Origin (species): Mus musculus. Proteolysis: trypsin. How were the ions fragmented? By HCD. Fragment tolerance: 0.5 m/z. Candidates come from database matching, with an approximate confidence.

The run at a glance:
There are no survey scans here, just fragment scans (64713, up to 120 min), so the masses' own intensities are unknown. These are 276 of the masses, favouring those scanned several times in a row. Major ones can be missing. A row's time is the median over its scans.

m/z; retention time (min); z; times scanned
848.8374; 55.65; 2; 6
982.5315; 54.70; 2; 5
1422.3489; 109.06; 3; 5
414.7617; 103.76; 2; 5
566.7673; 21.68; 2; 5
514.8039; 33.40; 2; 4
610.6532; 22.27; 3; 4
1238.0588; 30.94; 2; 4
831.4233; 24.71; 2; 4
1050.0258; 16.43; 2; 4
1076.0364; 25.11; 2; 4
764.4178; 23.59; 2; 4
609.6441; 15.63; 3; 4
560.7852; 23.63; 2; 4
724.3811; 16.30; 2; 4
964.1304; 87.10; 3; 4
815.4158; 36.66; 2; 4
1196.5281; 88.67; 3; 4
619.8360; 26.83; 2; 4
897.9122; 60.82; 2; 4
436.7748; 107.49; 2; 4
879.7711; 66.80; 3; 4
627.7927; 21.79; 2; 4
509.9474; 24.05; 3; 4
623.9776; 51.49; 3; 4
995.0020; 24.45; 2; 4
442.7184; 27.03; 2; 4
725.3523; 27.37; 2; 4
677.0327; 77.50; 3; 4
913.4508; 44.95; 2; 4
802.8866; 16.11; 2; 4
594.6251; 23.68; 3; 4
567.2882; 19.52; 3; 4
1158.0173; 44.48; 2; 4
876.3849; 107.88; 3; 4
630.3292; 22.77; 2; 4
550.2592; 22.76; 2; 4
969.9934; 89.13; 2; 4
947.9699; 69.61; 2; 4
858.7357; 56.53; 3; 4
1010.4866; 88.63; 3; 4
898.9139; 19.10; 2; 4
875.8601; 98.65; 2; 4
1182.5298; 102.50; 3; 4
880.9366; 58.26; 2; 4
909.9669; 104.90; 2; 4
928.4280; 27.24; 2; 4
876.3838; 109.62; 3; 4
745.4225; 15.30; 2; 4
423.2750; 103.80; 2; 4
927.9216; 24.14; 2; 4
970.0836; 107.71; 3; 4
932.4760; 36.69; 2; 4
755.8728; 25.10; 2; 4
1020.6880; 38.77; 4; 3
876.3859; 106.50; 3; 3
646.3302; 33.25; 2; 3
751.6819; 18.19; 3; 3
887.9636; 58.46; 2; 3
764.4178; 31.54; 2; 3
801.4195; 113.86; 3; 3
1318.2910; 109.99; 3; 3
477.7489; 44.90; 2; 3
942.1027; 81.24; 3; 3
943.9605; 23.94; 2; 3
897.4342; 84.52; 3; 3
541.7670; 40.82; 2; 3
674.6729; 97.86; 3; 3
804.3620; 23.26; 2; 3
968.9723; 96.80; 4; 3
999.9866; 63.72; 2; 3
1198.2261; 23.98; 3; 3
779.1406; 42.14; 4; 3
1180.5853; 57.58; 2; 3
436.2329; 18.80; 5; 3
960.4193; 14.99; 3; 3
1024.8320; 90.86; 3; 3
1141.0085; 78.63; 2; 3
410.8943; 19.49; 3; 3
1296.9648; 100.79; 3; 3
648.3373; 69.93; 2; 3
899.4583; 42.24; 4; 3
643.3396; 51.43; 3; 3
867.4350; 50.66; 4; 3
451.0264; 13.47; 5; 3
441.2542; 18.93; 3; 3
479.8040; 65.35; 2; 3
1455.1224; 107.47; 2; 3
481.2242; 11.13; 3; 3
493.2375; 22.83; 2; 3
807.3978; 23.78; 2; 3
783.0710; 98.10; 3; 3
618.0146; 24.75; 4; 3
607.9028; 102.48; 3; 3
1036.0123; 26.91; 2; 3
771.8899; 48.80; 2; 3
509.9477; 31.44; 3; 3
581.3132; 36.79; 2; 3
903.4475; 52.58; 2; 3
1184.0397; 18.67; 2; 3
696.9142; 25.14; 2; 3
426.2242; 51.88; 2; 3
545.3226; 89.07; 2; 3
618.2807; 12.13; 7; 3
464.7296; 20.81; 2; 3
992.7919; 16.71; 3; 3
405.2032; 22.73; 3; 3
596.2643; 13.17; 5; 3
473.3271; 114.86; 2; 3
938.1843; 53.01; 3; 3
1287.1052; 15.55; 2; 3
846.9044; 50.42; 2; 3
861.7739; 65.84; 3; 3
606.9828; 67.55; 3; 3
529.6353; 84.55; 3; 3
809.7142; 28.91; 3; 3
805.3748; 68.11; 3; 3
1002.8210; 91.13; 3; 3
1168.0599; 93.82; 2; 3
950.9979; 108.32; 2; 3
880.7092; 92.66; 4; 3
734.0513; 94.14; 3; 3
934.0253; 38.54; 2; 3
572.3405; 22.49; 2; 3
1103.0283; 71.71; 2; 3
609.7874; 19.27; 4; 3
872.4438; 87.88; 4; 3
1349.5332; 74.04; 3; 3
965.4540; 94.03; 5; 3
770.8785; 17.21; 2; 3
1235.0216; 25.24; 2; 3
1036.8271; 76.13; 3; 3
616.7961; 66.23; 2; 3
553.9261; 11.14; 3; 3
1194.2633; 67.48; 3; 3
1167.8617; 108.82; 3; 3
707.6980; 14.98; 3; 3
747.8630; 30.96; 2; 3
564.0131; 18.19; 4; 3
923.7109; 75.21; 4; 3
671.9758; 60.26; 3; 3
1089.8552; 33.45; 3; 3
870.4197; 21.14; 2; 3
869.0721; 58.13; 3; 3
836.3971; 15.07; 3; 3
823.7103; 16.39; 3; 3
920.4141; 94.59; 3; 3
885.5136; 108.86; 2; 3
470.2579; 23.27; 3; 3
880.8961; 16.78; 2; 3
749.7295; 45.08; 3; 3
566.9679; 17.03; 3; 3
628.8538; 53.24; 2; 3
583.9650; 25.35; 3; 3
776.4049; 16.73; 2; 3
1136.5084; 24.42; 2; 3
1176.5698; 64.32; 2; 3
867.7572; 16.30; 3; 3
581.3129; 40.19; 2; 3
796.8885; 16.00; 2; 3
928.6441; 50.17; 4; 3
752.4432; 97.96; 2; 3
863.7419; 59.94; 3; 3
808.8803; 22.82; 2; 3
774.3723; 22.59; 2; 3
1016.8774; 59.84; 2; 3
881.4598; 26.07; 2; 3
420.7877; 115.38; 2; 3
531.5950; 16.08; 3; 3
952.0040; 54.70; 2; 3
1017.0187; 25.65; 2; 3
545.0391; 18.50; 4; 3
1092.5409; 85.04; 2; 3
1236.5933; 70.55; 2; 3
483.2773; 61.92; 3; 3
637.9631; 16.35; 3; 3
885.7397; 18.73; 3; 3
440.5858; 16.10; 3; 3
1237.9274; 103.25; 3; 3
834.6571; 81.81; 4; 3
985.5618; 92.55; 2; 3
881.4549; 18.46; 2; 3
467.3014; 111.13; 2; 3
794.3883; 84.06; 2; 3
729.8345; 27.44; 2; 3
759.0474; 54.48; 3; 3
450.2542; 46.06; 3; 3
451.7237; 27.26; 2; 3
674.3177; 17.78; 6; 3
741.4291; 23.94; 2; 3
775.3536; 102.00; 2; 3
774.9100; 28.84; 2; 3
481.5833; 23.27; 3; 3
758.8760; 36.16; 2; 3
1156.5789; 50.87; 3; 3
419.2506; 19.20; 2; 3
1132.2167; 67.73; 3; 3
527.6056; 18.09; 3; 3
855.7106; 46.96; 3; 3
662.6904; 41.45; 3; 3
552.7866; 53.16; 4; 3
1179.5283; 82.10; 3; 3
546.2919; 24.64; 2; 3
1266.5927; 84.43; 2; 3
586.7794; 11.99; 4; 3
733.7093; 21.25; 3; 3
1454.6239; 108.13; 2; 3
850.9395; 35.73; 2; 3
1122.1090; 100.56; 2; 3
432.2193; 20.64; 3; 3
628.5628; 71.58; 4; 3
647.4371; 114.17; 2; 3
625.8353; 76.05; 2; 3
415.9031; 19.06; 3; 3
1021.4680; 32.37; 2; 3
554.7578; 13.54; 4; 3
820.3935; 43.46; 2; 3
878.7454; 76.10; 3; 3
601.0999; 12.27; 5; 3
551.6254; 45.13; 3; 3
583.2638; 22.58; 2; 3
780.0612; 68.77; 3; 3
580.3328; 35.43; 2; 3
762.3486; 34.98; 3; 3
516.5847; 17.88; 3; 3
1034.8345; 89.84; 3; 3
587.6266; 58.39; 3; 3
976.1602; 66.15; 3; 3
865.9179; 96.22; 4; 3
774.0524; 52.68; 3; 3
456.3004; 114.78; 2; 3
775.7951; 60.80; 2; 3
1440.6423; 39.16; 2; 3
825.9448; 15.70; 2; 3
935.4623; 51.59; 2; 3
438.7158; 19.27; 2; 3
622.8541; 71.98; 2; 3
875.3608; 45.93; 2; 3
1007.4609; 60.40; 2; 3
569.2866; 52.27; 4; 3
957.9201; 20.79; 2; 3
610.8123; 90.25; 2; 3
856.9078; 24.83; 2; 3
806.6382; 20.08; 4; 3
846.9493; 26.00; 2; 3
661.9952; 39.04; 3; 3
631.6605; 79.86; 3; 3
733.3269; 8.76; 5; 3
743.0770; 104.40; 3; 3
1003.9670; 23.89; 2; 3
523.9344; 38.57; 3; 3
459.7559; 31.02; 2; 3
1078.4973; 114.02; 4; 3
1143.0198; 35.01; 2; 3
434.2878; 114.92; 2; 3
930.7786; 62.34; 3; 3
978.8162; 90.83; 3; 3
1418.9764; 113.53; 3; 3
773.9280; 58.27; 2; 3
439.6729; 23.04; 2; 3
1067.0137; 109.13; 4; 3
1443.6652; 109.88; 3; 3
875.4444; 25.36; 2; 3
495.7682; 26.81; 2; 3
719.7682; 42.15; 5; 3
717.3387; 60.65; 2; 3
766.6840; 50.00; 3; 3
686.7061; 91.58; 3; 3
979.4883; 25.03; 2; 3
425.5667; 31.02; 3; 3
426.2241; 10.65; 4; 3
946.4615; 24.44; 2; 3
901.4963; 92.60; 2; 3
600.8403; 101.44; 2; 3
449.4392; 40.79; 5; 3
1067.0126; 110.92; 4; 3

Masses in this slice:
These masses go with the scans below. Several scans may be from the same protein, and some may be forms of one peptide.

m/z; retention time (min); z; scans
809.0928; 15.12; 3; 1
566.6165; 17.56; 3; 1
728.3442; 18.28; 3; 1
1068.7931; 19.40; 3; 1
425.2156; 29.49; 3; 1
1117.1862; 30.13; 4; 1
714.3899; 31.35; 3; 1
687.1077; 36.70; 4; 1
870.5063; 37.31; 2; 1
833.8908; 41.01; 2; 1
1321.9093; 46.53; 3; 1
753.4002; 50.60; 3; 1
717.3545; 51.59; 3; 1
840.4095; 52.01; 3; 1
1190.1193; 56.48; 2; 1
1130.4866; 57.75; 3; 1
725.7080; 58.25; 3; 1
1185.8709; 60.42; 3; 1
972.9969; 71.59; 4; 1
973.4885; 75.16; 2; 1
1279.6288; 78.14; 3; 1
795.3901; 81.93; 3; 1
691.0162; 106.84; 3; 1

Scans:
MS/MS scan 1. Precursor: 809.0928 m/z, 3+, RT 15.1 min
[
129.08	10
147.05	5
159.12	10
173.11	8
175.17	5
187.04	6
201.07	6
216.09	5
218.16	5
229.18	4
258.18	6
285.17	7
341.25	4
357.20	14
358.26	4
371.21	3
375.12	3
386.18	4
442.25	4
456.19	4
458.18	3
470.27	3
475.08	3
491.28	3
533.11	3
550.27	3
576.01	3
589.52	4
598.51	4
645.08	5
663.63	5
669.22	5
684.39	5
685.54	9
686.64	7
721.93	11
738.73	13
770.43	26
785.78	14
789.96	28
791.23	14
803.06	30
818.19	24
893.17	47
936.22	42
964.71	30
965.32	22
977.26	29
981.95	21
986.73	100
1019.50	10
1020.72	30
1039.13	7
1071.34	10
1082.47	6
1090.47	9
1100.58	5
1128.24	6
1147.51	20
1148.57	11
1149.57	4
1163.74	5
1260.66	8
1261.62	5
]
Fragment matches: b3²⁺ 173.11, y1 175.17, y2-NH3 229.18, b2 258.18, y3-H2O 341.25, b6²⁺ 357.20, y4-NH3 456.19, b10²⁺ 550.27, a6 685.54, b7 770.43, precursor-H2O³⁺ 803.06, b18²⁺ 977.26, b20²⁺ 1090.47, y10 1100.58
Interpretation: TRSVLRGDDVLLPCDQPSNLAR
How sure: strong, 90%
Protein: Semaphorin-4G (Sema4g, Q9WUH7)

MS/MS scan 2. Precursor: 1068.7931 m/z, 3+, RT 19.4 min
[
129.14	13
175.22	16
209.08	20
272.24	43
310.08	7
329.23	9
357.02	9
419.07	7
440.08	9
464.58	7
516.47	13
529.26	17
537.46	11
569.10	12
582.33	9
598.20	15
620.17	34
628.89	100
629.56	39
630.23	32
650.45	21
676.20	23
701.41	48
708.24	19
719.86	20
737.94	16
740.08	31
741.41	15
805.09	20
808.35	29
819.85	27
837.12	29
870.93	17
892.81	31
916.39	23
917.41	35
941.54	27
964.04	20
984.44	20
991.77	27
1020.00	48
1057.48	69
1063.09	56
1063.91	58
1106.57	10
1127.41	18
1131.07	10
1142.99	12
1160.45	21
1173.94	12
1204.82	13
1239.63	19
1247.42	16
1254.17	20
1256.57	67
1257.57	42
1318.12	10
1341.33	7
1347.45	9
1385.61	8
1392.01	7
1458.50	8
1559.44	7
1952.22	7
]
Fragment matches: y1 175.22, y2 272.24, b3 329.23, y4 529.26, b5 598.20, y11²⁺ 628.89, y5 630.23, y6 701.41, b13²⁺ 737.94, b7-H2O 808.35, b15-H2O²⁺ 837.12, y8 916.39, b8 941.54, precursor-H2O³⁺ 1063.09, y22²⁺ or y11-NH3 1239.63, y11 1256.57, y11 isotope 1257.57, y12 1385.61
Interpretation: QEAIREVDSSEDDTDEEPENSQATQEPR
How sure: strong, 90%
Protein: Microtubule-associated serine/threonine-protein kinase 2 (Mast2, Q60592)

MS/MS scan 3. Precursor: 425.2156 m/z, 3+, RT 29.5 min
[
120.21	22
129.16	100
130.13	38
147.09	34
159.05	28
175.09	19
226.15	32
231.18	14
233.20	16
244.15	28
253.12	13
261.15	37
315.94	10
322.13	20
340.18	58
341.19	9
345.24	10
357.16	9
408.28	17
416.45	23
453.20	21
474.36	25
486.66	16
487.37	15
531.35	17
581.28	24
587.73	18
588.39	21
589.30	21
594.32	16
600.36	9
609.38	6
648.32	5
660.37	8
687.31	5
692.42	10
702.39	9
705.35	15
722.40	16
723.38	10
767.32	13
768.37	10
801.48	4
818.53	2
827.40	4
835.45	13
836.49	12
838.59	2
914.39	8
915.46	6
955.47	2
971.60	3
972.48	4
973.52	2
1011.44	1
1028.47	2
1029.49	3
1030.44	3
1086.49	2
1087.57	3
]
Fragment matches: immonium F 120.21, y1-H2O 129.16, y1 147.09, immonium W 159.05, y2-NH3 244.15, y2 261.15, b6²⁺ 340.18, y3 408.28, y7²⁺ 486.66, y9²⁺ 587.73, y4 594.32, y5-NH3 705.35, y5 722.40, y6-NH3 818.53, y6 835.45, y7 972.48, y7 isotope 973.52, y8 1087.57
Interpretation: VSDHIQWFNK
How sure: very strong, 99%
Protein: Rho GTPase-activating protein 11A (Arhgap11a, Q80Y19)

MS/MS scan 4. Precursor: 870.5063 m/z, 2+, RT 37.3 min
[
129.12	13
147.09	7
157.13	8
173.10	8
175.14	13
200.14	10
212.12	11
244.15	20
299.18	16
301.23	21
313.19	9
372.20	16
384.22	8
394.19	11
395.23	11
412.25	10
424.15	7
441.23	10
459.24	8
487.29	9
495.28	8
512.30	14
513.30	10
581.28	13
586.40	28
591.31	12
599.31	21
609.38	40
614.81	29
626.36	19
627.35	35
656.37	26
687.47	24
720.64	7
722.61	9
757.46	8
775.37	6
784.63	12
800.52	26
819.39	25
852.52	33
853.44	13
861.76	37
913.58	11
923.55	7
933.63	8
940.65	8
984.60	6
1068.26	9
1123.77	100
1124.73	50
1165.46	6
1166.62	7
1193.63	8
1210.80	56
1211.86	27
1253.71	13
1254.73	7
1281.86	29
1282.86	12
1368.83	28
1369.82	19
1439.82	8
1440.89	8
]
Fragment matches: y1-H2O 157.13, b2 173.10, y1 175.14, b3 301.23, b4 372.20, y3-H2O 384.22, b5-H2O 441.23, b5 459.24, b6-H2O 512.30, y5 586.40, b7-H2O 599.31, y6 687.47, y14²⁺ 720.64, y15²⁺ 784.63, y7 800.52, precursor-H2O²⁺ 861.76, y8 913.58, b10-NH3 923.55, b10 940.65, y10 1123.77, y10 isotope 1124.73, y11 1210.80, y11 isotope 1211.86, y12 1281.86, y12 isotope 1282.86, y13 1368.83, y13 isotope 1369.82, y14 1439.82, y14 isotope 1440.89
Interpretation: TAQASASPLILTPSVKR
How sure: very strong, 99%
Protein: Rho GTPase-activating protein 11A (Arhgap11a, Q80Y19)

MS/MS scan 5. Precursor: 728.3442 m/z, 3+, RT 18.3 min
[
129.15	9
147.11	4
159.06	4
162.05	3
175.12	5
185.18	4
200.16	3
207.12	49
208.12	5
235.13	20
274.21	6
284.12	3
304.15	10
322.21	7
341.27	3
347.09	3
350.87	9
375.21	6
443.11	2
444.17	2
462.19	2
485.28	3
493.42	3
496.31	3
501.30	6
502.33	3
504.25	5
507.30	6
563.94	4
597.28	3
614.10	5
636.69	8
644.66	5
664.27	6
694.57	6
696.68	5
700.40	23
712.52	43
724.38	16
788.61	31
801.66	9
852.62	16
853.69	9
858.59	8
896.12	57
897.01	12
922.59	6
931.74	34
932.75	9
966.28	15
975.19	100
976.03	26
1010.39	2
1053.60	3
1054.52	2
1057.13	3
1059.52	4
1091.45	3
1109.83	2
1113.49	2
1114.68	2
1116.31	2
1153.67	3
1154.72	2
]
Fragment matches: y1 175.12, a2 207.12, b2 235.13, y2 274.21, b3-H2O 304.15, b3 322.21, y6²⁺ 350.87, b4-H2O 375.21, b5-H2O 462.19, y4 504.25, y12²⁺ 694.57, y6 700.40, y14²⁺ 788.61, y15²⁺ 852.62, y8 858.59, y16²⁺ 896.12, y17²⁺ 931.74, y18²⁺ 975.19
Interpretation: SFSASQSTDREEASPVTEVR
How sure: very strong, 99%
Protein: Zinc finger and BTB domain containing 21 (Zbtb21, E9Q444)

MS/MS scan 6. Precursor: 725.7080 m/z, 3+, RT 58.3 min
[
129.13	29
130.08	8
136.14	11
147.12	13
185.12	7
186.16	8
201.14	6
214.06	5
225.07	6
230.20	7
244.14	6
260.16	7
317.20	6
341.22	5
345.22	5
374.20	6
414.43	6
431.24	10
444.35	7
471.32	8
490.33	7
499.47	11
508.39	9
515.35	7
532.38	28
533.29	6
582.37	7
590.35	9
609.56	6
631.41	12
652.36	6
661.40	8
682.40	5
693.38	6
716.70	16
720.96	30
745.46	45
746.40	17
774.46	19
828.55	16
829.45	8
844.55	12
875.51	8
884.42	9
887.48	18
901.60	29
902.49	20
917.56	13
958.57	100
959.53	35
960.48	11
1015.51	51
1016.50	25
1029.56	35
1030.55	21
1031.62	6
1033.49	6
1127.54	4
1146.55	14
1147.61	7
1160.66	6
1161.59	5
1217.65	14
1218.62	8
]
Fragment matches: y1-H2O 129.13, y1 147.12, b2 230.20, y2 260.16, b4 or y4 431.24, b8²⁺ 444.35, b10²⁺ 508.39, y5 532.38, y5 isotope 533.29, y6 631.41, b6 661.40, y7 745.46, b7 774.46, y8 844.55, y9-NH3 884.42, b8 887.48, y9 901.60, y9 isotope 902.49, y10 or b9 958.57, b10 1015.51, b10 isotope 1016.50, y11 1029.56, y11 isotope 1030.55, b11 1146.55, b11 isotope 1147.61, y12 1160.66, y12 isotope 1161.59, y13 or b12 1217.65
Interpretation: TKSNDDLLAGMAGGVNVTNGIK
How sure: very strong, 99%
Protein: Cytospin-A (Specc1l, Q2KN98)

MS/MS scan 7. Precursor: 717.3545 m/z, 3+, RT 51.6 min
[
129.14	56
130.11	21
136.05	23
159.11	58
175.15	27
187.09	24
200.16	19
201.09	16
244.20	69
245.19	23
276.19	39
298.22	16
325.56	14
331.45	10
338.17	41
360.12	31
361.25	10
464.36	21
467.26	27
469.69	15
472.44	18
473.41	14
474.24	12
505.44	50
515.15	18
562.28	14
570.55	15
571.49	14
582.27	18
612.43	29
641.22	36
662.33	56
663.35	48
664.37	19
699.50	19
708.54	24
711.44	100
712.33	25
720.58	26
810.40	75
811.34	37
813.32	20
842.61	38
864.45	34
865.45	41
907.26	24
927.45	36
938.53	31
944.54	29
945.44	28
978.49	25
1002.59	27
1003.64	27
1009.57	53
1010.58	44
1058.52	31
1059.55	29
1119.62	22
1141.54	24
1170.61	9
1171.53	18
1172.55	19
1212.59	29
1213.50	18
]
Fragment matches: immonium Y 136.05, y1 175.15, y2 338.17, b8²⁺ 464.36, y3 467.26, y8²⁺ 505.44, b9²⁺ 515.15, y4 582.27, y10²⁺ 612.43, y16³⁺ 641.22, b13²⁺ 720.58, y6 810.40, y6 isotope 811.34, b15²⁺ 842.61, b16²⁺ 907.26, b8 927.45, y7 938.53, y8 1009.57, b10 1141.54, b11 1212.59, b11 isotope 1213.50
Interpretation: NDANRLQDTIAKVEDEYR
How sure: very strong, 99%
Protein: Cytospin-A (Specc1l, Q2KN98)

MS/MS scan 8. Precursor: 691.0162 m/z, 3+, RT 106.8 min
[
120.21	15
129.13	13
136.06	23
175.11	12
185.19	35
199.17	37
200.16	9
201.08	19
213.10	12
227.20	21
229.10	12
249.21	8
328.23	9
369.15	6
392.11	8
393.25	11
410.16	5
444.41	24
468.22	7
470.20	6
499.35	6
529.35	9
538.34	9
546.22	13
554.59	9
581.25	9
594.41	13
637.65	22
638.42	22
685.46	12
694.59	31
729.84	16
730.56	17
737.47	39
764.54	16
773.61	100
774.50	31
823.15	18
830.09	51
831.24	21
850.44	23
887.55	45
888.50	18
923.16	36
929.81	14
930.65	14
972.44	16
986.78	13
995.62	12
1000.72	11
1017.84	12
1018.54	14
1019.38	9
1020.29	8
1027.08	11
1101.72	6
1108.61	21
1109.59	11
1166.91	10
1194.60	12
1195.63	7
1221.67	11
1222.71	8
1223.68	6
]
Fragment matches: b2 129.13, y1 175.11, y2-NH3 229.10, b6²⁺ 249.21, b5 410.16, b7 594.41, y16-H2O²⁺ 730.56, y19²⁺ 887.55, y21²⁺ 972.44, y22²⁺ 1000.72, y12 1108.61, y12 isotope 1109.59
Interpretation: AGAPISPARAAGSCAASSEGLAR
How sure: moderate, 80%
Alternative assignments: something unlisted, very weak, 20%
Protein: Uncharacterized protein (D830013H23Rik, Q8BWC9), if the peptide is right

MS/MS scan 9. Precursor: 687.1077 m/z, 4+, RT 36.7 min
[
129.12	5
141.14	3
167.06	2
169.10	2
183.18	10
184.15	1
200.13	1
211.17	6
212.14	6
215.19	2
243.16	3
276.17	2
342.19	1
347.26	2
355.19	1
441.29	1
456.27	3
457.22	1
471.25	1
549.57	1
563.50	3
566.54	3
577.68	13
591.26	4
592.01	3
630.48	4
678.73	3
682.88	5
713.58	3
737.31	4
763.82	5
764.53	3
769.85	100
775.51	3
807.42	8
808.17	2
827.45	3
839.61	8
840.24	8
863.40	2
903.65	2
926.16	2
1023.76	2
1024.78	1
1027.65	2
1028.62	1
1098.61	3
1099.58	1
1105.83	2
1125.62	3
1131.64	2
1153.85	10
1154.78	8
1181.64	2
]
Fragment matches: b2-H2O 141.14, y4 456.27, y4 isotope 457.22, y10²⁺ 591.26, y20³⁺ 737.31, y21³⁺ 769.85, y22³⁺ 807.42, y7 827.45, y23³⁺ 839.61, y24³⁺ 863.40, y19²⁺ 1023.76, y21²⁺ 1153.85, y10 1181.64
Interpretation: ASAPLPYGGPR[+28.0313]GPAPFPEKNEQPPSR
How sure: very weak, 30%
Alternative assignments: something unlisted, moderate, 70%
Protein: Death-inducer obliterator 1 (Dido1, Q8C9B9), if the peptide is right

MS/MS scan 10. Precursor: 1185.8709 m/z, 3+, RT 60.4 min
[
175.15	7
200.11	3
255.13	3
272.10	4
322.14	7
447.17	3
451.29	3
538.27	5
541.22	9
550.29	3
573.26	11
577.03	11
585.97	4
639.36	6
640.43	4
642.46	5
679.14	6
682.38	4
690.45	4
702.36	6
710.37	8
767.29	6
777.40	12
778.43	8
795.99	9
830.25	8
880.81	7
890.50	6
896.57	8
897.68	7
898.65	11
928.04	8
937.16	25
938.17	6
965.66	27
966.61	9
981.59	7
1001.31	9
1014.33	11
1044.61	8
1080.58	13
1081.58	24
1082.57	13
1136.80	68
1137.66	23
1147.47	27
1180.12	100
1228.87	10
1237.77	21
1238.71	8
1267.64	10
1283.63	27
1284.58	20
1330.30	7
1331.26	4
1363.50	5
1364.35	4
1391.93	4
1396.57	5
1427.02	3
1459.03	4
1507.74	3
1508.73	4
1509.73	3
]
Fragment matches: y1 175.15, b2-NH3 255.13, b2 272.10, y2 322.14, y3 451.29, y4 538.27, y9²⁺ or b10-H2O²⁺ 541.22, b10²⁺ 550.29, b4 573.26, b11-H2O²⁺ 577.03, b11²⁺ 585.97, y5 639.36, b12²⁺ 642.46, b5 702.36, y6 710.37, y14²⁺ or y23³⁺ 795.99, b18²⁺ 890.50, y7 896.57, y17²⁺ 937.16, y18²⁺ 965.66, y19²⁺ 1001.31, y20²⁺ 1044.61, y9 1081.58, y9 isotope 1082.57, y22²⁺ 1136.80, y33³⁺ 1147.47, b24²⁺ 1180.12, y24²⁺ or b25-H2O²⁺ 1228.87, b25²⁺ 1237.77, y11 1267.64, b12 1283.63, b12 isotope 1284.58, b27²⁺ 1330.30, y28²⁺ 1391.93, y12 1396.57
Interpretation: DRWDEAGPATALPSSAGPGQGHEADGQWATSEFR at M+1
How sure: moderate, 80%
Alternative assignments: DRWDEAGPATALPSSAGPGQ[+0.9840]GHEADGQWATSEFR, very weak, 5%
The 1 Da shift has two readings: isotope or deamidation.
Protein: Death-inducer obliterator 1 (Dido1, Q8C9B9)

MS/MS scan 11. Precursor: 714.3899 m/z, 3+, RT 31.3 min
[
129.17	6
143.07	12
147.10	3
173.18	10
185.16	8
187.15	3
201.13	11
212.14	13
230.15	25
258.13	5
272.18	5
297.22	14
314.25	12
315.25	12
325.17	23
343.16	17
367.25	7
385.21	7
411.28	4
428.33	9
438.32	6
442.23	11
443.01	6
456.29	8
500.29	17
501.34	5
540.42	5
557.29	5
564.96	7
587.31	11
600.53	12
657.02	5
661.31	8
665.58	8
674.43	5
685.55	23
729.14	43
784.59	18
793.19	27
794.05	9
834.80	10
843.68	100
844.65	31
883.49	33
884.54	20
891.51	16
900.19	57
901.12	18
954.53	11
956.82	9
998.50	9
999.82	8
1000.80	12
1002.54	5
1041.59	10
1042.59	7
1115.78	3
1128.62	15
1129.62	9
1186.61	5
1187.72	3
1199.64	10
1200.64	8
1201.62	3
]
Fragment matches: b2 143.07, y1 147.10, b3-H2O 212.14, b3 230.15, y2-NH3 258.13, a4 315.25, b4-H2O 325.17, b4 343.16, y4-H2O 385.21, a5 428.33, y9²⁺ 442.23, b5 456.29, y5 500.29, y5 isotope 501.34, b6 557.29, y12²⁺ 564.96, y6 587.31, y13²⁺ or y19³⁺ 600.53, y14²⁺ 657.02, y15²⁺ 685.55, y16²⁺ 729.14, y17²⁺ 793.19, y18²⁺ 843.68, y9 883.49, y9 isotope 884.54, y19²⁺ 900.19, y10 954.53, y20²⁺ 956.82, b22²⁺ 998.50, y11 1041.59, y11 isotope 1042.59, y12 1128.62, y12 isotope 1129.62, y13 1199.64, y13 isotope 1200.64
Interpretation: AASLLTQSGLASSAPAKSPGAQK
How sure: very strong, 99%
Protein: a variant or close relative of Ribosomal L1 domain-containing protein 1 (Rsl1d1, Q8BVY0)

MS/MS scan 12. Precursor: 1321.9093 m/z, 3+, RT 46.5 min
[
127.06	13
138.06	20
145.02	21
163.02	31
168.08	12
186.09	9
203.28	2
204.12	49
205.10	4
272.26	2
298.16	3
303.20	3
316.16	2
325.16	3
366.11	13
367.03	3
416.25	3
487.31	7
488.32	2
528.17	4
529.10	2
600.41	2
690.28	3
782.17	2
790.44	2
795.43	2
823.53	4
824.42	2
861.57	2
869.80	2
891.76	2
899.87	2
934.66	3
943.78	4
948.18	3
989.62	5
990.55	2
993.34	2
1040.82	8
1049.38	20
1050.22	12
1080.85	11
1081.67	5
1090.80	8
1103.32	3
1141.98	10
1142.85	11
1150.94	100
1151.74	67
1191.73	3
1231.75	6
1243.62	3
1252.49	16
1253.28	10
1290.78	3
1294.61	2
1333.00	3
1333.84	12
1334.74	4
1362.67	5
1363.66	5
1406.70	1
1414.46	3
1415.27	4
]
Fragment matches: nothing assigned
Interpretation: no reliable match

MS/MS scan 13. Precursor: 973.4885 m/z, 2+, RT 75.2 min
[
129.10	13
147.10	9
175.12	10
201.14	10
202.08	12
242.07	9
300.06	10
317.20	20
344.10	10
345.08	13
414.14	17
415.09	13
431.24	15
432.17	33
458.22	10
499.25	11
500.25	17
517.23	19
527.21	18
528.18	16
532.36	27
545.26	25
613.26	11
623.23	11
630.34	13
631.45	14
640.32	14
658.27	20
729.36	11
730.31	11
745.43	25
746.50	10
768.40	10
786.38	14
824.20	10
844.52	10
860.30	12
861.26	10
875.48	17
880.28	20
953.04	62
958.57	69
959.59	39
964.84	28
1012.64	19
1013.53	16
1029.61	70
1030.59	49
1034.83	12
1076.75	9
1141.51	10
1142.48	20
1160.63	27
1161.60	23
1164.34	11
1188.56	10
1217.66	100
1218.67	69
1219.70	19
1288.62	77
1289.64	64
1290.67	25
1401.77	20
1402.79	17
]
Relative to scan 6, this peptide measures about 229.14 Da lighter. Shared peaks include scan 6's y1, y5, y6, y7, y8, y11 and y12. Moved by the same mass: that scan's b6 to 432.17 (b4 here), b7 to 545.26 (b5 here), b8 to 658.27 (b6 here), b10 to 786.38 (b8 here).
Fragment matches: y1-H2O 129.10, y1 147.10, b2 202.08, b3-NH3 300.06, y3 or b3 317.20, b4-H2O 414.14, y4 431.24, b4 432.17, a5 517.23, b5-H2O 527.21, y5 532.36, b5 545.26, a6 630.34, y6 631.45, b6-H2O 640.32, b6 658.27, b7 729.36, y7 745.43, y7 isotope 746.50, b8-H2O 768.40, b8 786.38, y8 844.52, y10 958.57, y10 isotope 959.59, y11 1029.61, y11 isotope 1030.59, y12 1160.63, y12 isotope 1161.60, y13 1217.66, y13 isotope 1218.67, y14 1288.62, y14 isotope 1289.64, y15 1401.77, y15 isotope 1402.79
Interpretation: SNDDLLAGMAGGVNVTNGIK
How sure: very strong, 99%
Protein: Cytospin-A (Specc1l, Q2KN98)

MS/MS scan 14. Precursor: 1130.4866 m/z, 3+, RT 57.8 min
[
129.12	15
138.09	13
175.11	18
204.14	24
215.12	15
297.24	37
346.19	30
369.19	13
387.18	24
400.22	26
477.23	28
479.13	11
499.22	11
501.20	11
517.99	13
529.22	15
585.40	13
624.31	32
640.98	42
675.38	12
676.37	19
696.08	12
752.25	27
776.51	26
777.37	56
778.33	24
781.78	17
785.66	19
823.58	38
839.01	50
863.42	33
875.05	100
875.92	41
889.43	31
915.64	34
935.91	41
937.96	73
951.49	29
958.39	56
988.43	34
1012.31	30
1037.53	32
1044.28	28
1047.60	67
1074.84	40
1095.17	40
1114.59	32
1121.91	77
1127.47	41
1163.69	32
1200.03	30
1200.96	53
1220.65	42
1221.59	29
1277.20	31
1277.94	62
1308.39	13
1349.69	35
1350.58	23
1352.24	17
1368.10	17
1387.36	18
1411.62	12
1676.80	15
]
Fragment matches: a1 129.12, y1 175.11, y3 346.19, y4 477.23, y5 624.31, b10²⁺ 640.98, y12²⁺ 675.38, b5 676.37, b13-H2O²⁺ 776.51, b6 777.37, b6 isotope 778.33, b13²⁺ 785.66, y7 823.58, y16²⁺ 875.05, y8 951.49, b8 1037.53, y10 1163.69, y11 1220.65, y11 isotope 1221.59, y12 1349.69, y12 isotope 1350.58, b11 1411.62
Interpretation: REFQDTPYNEMTGAPAQCEGPDQAQFMGNR at M+1
How sure: very strong, 98%
Protein: Death-inducer obliterator 1 (Dido1, Q8C9B9)

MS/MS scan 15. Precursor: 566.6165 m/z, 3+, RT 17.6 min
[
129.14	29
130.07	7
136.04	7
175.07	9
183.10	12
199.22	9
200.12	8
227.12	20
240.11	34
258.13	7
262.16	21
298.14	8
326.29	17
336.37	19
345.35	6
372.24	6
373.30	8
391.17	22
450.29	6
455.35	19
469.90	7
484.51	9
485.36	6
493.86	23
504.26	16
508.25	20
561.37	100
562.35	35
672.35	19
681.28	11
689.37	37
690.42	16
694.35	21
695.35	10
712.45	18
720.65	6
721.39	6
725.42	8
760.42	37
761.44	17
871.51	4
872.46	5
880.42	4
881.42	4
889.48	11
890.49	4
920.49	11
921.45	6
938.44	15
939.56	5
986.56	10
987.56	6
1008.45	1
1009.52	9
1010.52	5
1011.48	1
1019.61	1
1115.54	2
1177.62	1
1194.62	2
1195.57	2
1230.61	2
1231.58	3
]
Fragment matches: y1 175.07, b2-H2O 240.11, b2 258.13, y2 262.16, y6²⁺ 345.35, y3-H2O 373.30, y3 391.17, b4-H2O 450.29, b8²⁺ 469.90, y9²⁺ 493.86, y4 504.26, y5 561.37, y5 isotope 562.35, y12²⁺ or y6-NH3 672.35, y6 689.37, y6 isotope 690.42, b6-H2O 694.35, b6 712.45, y7 760.42, y7 isotope 761.44, y8-H2O 871.51, y8-NH3 872.46, y8 889.48, y8 isotope 890.49, b8-H2O 920.49, b8 938.44, b8 isotope 939.56, y9 986.56, y9 isotope 987.56, b9 1009.52, b9 isotope 1010.52, y10 1115.54, b11 1194.62, b11 isotope 1195.57, y11 1230.61
Interpretation: EKPLDEPEAQGLESR
How sure: very strong, 99%
Protein: Death-inducer obliterator 1 (Dido1, Q8C9B9)

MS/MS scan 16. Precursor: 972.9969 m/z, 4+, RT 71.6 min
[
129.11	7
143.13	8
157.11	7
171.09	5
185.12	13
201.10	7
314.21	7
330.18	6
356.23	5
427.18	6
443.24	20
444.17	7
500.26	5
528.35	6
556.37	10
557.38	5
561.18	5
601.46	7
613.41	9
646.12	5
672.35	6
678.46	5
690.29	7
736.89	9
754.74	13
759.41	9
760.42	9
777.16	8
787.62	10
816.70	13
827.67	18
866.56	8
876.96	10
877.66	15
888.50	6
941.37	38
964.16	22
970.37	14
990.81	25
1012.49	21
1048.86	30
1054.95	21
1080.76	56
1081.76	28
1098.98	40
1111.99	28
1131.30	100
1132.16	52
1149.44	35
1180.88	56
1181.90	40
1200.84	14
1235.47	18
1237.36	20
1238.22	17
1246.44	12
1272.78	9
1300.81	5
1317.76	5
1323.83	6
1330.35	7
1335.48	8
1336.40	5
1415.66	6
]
Fragment matches: y1-H2O 157.11, y4-NH3 528.35, b14²⁺ 646.12, y11²⁺ 678.46, y15²⁺ 877.66, b19-H2O²⁺ 888.50, y16²⁺ 941.37, y18²⁺ 1048.86, y19²⁺ 1098.98, y20²⁺ 1149.44, y22²⁺ 1235.47
Interpretation: MKGSASESPSASVAEATTTDVQVTPTALLQ[+0.9840]LDREQIR
How sure: very weak, 30%
Alternative assignments: MKGSASESPSASVAEATTTDVQVTPTALLQLDREQIR at M+1, very weak, 20%; MKGSASESPSASVAEATTTDVQVTPTALLQLDREQ[+0.9840]IR, very weak, 20%; MKGSASESPSASVAEATTTDVQ[+0.9840]VTPTALLQLDREQIR, very weak, 10%; something unlisted, very weak, 20%
Protein: Ribosomal L1 domain-containing protein 1 (Rsl1d1, Q8BVY0)

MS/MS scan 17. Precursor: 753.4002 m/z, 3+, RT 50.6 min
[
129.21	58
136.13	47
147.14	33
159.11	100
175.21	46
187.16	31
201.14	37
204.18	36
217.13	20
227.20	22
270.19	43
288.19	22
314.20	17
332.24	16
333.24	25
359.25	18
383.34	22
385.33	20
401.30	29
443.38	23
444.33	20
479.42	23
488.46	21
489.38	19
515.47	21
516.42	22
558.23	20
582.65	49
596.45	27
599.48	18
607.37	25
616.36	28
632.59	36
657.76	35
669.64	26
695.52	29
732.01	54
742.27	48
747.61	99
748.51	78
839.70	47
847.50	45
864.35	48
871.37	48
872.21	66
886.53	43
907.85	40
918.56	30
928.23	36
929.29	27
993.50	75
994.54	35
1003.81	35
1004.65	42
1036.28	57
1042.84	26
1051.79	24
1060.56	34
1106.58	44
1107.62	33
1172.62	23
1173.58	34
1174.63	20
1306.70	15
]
Fragment matches: b2 159.11, y1 175.21, b3-H2O 270.19, b3 288.19, b9²⁺ 479.42, y18³⁺ 657.76, precursor-H2O³⁺ 747.61, b17²⁺ 864.35, b8 886.53, b18²⁺ or y17²⁺ 907.85, b20²⁺ 1042.84
Interpretation: SAERALEEAVATGTLNLSNRR
How sure: very strong, 99%
Protein: Leucine-rich repeat and calponin homology domain-containing protein 4 (Lrch4, Q921G6)

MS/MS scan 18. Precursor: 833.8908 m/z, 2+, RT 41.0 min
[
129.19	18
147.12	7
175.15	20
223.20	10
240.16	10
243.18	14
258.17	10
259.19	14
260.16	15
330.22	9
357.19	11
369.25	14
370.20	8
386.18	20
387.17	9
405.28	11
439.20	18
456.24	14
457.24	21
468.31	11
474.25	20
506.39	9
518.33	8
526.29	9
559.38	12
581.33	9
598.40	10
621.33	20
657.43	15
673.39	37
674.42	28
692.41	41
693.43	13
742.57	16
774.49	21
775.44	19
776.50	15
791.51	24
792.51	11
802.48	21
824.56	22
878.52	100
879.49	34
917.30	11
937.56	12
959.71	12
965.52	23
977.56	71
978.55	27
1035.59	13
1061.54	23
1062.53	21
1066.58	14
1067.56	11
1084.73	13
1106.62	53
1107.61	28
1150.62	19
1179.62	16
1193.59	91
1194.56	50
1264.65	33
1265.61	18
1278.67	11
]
Fragment matches: y1 175.15, b5-NH3 386.18, y3 405.28, b6-H2O 456.24, b6-NH3 457.24, b6 474.25, y4 518.33, y5 621.33, b8-NH3 673.39, y6 692.41, y6 isotope 693.43, y7 791.51, y7 isotope 792.51, y8 878.52, y8 isotope 879.49, y9 977.56, y9 isotope 978.55, y10 1106.62, y10 isotope 1107.61, y11 1193.59, y11 isotope 1194.56, y12 1264.65, y12 isotope 1265.61
Interpretation: GSSGNASEVSVACLTER
How sure: very strong, 99%
Protein: Cytospin-A (Specc1l, Q2KN98)

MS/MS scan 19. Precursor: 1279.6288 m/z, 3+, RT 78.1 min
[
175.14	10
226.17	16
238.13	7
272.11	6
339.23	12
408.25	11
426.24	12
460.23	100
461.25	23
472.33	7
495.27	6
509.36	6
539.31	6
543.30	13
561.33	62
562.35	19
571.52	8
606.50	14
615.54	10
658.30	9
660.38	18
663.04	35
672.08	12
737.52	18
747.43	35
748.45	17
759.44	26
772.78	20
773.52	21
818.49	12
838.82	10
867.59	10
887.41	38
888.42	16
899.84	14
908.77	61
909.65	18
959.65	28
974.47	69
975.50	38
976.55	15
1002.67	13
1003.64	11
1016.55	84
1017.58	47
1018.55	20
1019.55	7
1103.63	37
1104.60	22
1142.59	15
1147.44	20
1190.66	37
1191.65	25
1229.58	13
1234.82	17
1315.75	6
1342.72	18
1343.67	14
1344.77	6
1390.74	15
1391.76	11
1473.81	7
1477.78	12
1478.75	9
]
Fragment matches: y1 175.14, b2 272.11, y4 460.23, y4 isotope 461.25, b4 472.33, b5 543.30, y5 561.33, y5 isotope 562.35, b13²⁺ 615.54, y6 660.38, b14²⁺ 672.08, b15²⁺ 737.52, y7 747.43, y7 isotope 748.45, b7 759.44, y8 818.49, b9 887.41, b9 isotope 888.42, y18²⁺ or b19-H2O²⁺ 908.77, b10 974.47, b10 isotope 975.50, y20²⁺ or b21-H2O²⁺ 1002.67, y10 1016.55, y10 isotope 1017.58, y11 1103.63, y11 isotope 1104.60, b12 1142.59, y23²⁺ 1147.44, y12 1190.66, y12 isotope 1191.65, b13 1229.58, b14 1342.72, b14 isotope 1343.67, y14 1390.74, y14 isotope 1391.76, b15 1473.81, y15 1477.78, y15 isotope 1478.75
Interpretation: RDISASEGASPASLMAMGTTSPQLSLSSSPTASVTPSTR
How sure: very strong, 99%
Protein: Cytospin-A (Specc1l, Q2KN98)

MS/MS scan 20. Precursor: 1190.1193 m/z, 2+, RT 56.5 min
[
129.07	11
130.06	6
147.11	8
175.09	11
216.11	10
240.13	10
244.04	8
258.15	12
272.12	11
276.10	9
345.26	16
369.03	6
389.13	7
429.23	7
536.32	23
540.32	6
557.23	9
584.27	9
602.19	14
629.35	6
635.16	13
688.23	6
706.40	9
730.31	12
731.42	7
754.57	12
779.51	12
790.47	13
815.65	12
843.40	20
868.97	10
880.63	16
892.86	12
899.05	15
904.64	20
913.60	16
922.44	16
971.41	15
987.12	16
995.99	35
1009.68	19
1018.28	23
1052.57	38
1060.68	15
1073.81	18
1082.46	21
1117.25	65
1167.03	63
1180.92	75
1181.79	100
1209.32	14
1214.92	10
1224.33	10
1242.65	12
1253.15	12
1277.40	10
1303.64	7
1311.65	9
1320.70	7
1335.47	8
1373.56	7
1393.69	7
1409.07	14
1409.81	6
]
Fragment matches: y1-H2O 129.07, y1 147.11, b2 216.11, y2-H2O 258.15, y2 276.10, b3 345.26, y3 389.13, y4 536.32, b5-H2O 584.27, b5 602.19, y5 635.16, y6-H2O 688.23, y6 706.40, b6 730.31, b6 isotope 731.42, b7 843.40, b8 971.41, b17²⁺ 995.99, y8 1009.68, y17²⁺ 1018.28, b18²⁺ 1052.57, b19²⁺ 1117.25, precursor-H2O²⁺ 1180.92
Interpretation: TNEKEQLQGLNDRFAVFIEK
How sure: very strong, 99%
Protein: Alpha-internexin (Ina, P46660)

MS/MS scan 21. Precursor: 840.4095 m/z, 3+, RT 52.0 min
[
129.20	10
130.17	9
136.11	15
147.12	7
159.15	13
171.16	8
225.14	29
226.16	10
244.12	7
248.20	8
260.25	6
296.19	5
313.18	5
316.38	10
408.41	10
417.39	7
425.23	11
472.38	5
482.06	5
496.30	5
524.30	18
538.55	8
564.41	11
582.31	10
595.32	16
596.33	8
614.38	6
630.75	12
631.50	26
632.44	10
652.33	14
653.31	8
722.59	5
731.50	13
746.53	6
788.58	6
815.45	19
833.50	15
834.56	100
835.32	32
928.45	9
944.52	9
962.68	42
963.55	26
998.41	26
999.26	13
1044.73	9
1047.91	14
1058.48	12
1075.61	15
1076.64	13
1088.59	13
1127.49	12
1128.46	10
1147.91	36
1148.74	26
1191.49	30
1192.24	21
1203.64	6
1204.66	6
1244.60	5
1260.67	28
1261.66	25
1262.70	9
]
Fragment matches: y1-H2O 129.20, immonium Y 136.11, y1 147.12, b2 225.14, y2 248.20, y4²⁺ 260.25, b3 296.19, b8²⁺ 408.41, b4 425.23, b9²⁺ 472.38, a5 496.30, b5 524.30, b11-H2O²⁺ 564.41, b6 595.32, b6 isotope 596.33, y5-H2O 614.38, y11²⁺ 631.50, y5 632.44, b7 652.33, y13²⁺ 731.50, b8 815.45, b18²⁺ 944.52, y17²⁺ 962.68, y8 963.55, y18²⁺ 998.41, y19²⁺ 1047.91, b10 1058.48, y9 1076.64, b11-H2O or b21-H2O²⁺ 1127.49, y21²⁺ 1147.91, y22²⁺ 1191.49, y11-NH3 1244.60
Interpretation: HSAEVAGYQDSIGQLESDLRN[+0.9840]TK
How sure: very weak, 35%
Alternative assignments: HSAEVAGYQDSIGQLESDLRNTK at M+1, very weak, 30%; HSAEVAGYQDSIGQ[+0.9840]LESDLRNTK, very weak, 25%
Protein: Alpha-internexin (Ina, P46660)

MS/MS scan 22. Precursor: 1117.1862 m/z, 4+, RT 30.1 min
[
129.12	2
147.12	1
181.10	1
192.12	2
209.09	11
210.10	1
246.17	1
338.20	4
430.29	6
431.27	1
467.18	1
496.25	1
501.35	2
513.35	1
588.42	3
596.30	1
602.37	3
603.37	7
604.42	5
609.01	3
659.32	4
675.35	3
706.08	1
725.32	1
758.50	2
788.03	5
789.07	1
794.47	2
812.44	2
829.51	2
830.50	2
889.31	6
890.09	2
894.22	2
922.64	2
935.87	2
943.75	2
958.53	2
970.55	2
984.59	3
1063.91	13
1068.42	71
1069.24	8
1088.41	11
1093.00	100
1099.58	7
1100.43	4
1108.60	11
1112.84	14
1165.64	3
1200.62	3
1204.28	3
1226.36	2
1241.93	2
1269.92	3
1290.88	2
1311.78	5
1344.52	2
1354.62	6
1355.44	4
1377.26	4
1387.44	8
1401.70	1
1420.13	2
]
Fragment matches: nothing assigned
Interpretation: unidentified

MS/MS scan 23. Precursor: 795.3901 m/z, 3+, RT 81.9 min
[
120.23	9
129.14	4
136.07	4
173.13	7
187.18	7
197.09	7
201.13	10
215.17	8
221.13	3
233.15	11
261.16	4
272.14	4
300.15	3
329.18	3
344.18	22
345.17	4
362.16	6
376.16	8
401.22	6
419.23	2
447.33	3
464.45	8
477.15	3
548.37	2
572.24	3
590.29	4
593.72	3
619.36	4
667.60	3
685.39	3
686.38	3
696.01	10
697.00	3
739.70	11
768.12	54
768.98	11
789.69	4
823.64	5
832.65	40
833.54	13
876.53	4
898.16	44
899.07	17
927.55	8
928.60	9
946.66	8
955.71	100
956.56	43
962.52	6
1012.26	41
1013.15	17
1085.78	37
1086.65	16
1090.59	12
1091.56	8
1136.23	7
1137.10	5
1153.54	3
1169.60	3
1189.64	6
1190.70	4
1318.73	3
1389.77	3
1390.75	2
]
Fragment matches: immonium F 120.23, a2 187.18, b2-H2O 197.09, b2 215.17, y2 272.14, y3 329.18, b3-H2O 344.18, b3 362.16, a4 447.33, y8²⁺ or y13³⁺ 464.45, b5-H2O 572.24, b5 590.29, y11²⁺ 593.72, y6 685.39, y13²⁺ 696.01, y14²⁺ 739.70, y15²⁺ 768.12, y16²⁺ 832.65, y17²⁺ 898.16, y8 927.55, y18-H2O²⁺ 946.66, y18²⁺ 955.71, y19²⁺ 1012.26, y20²⁺ 1085.78, y21²⁺ 1136.23, y11-NH3 1169.60
Interpretation: LTFIDMEGSGFSGDIESLRGPR
How sure: very strong, 99%
Protein: Collagen alpha-1(XVIII) chain (Col18a1, P39061)

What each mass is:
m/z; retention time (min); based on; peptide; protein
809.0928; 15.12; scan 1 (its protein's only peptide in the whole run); TRSVLRGDDVLLPCDQPSNLAR; Sema4g (rests on one peptide)
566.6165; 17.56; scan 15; EKPLDEPEAQGLESR; Dido1
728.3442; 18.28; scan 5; SFSASQSTDREEASPVTEVR; Zbtb21
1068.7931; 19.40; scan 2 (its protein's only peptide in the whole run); QEAIREVDSSEDDTDEEPENSQATQEPR; Mast2 (rests on one peptide)
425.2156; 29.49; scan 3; VSDHIQWFNK; Arhgap11a
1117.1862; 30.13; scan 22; no label; -
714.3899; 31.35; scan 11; AASLLTQSGLASSAPAKSPGAQK; a variant or close relative of Rsl1d1
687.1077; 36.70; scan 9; ASAPLPYGGPR[+28.0313]GPAPFPEKNEQPPSR (only a guess); Dido1, if the peptide is right
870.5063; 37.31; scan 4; TAQASASPLILTPSVKR; Arhgap11a
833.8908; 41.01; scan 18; GSSGNASEVSVACLTER; Specc1l
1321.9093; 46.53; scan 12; no label; -
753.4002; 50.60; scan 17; SAERALEEAVATGTLNLSNRR; Lrch4
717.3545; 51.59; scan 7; NDANRLQDTIAKVEDEYR; Specc1l
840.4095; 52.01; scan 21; HSAEVAGYQDSIGQLESDLRN[+0.9840]TK (modification uncertain); Ina
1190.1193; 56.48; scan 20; TNEKEQLQGLNDRFAVFIEK; Ina
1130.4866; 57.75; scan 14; REFQDTPYNEMTGAPAQCEGPDQAQFMGNR at M+1; Dido1
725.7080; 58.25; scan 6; TKSNDDLLAGMAGGVNVTNGIK; Specc1l
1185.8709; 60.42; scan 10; DRWDEAGPATALPSSAGPGQGHEADGQWATSEFR at M+1 (uncertain); Dido1
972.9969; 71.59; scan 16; MKGSASESPSASVAEATTTDVQVTPTALLQ[+0.9840]LDREQIR (modification uncertain); Rsl1d1
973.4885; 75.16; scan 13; SNDDLLAGMAGGVNVTNGIK; Specc1l
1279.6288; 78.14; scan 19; RDISASEGASPASLMAMGTTSPQLSLSSSPTASVTPSTR; Specc1l
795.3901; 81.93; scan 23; LTFIDMEGSGFSGDIESLRGPR; Col18a1
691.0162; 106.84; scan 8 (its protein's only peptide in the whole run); AGAPISPARAAGSCAASSEGLAR (uncertain); Uncharacterized protein (Q8BWC9), if the peptide is right (rests on one peptide)

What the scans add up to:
- Scans 3 and 4: 2 peptides of Rho GTPase-activating protein 11A (Arhgap11a, Q80Y19). These scans cover residues 311-327 and 779-788 of its 987 residues.
- Scans 6, 7, 13, 18 and 19: 5 peptides of Cytospin-A (Specc1l, Q2KN98). These scans cover residues 52-73, 384-400, 636-653 and 954-992 of its 1118 residues.
- Scans 10, 14 and 15: 3 peptides of Death-inducer obliterator 1 (Dido1, Q8C9B9). These scans cover residues 1866-1895, 2050-2083 and 2109-2123 of its 2256 residues. Scan 9 may belong here too.
- Scans 11 and 16: 2 peptides of Ribosomal L1 domain-containing protein 1 (Rsl1d1, Q8BVY0) or of its close relatives.
- Scans 20 and 21: 2 peptides of Alpha-internexin (Ina, P46660). These scans cover residues 92-111 and 347-369 of its 501 residues.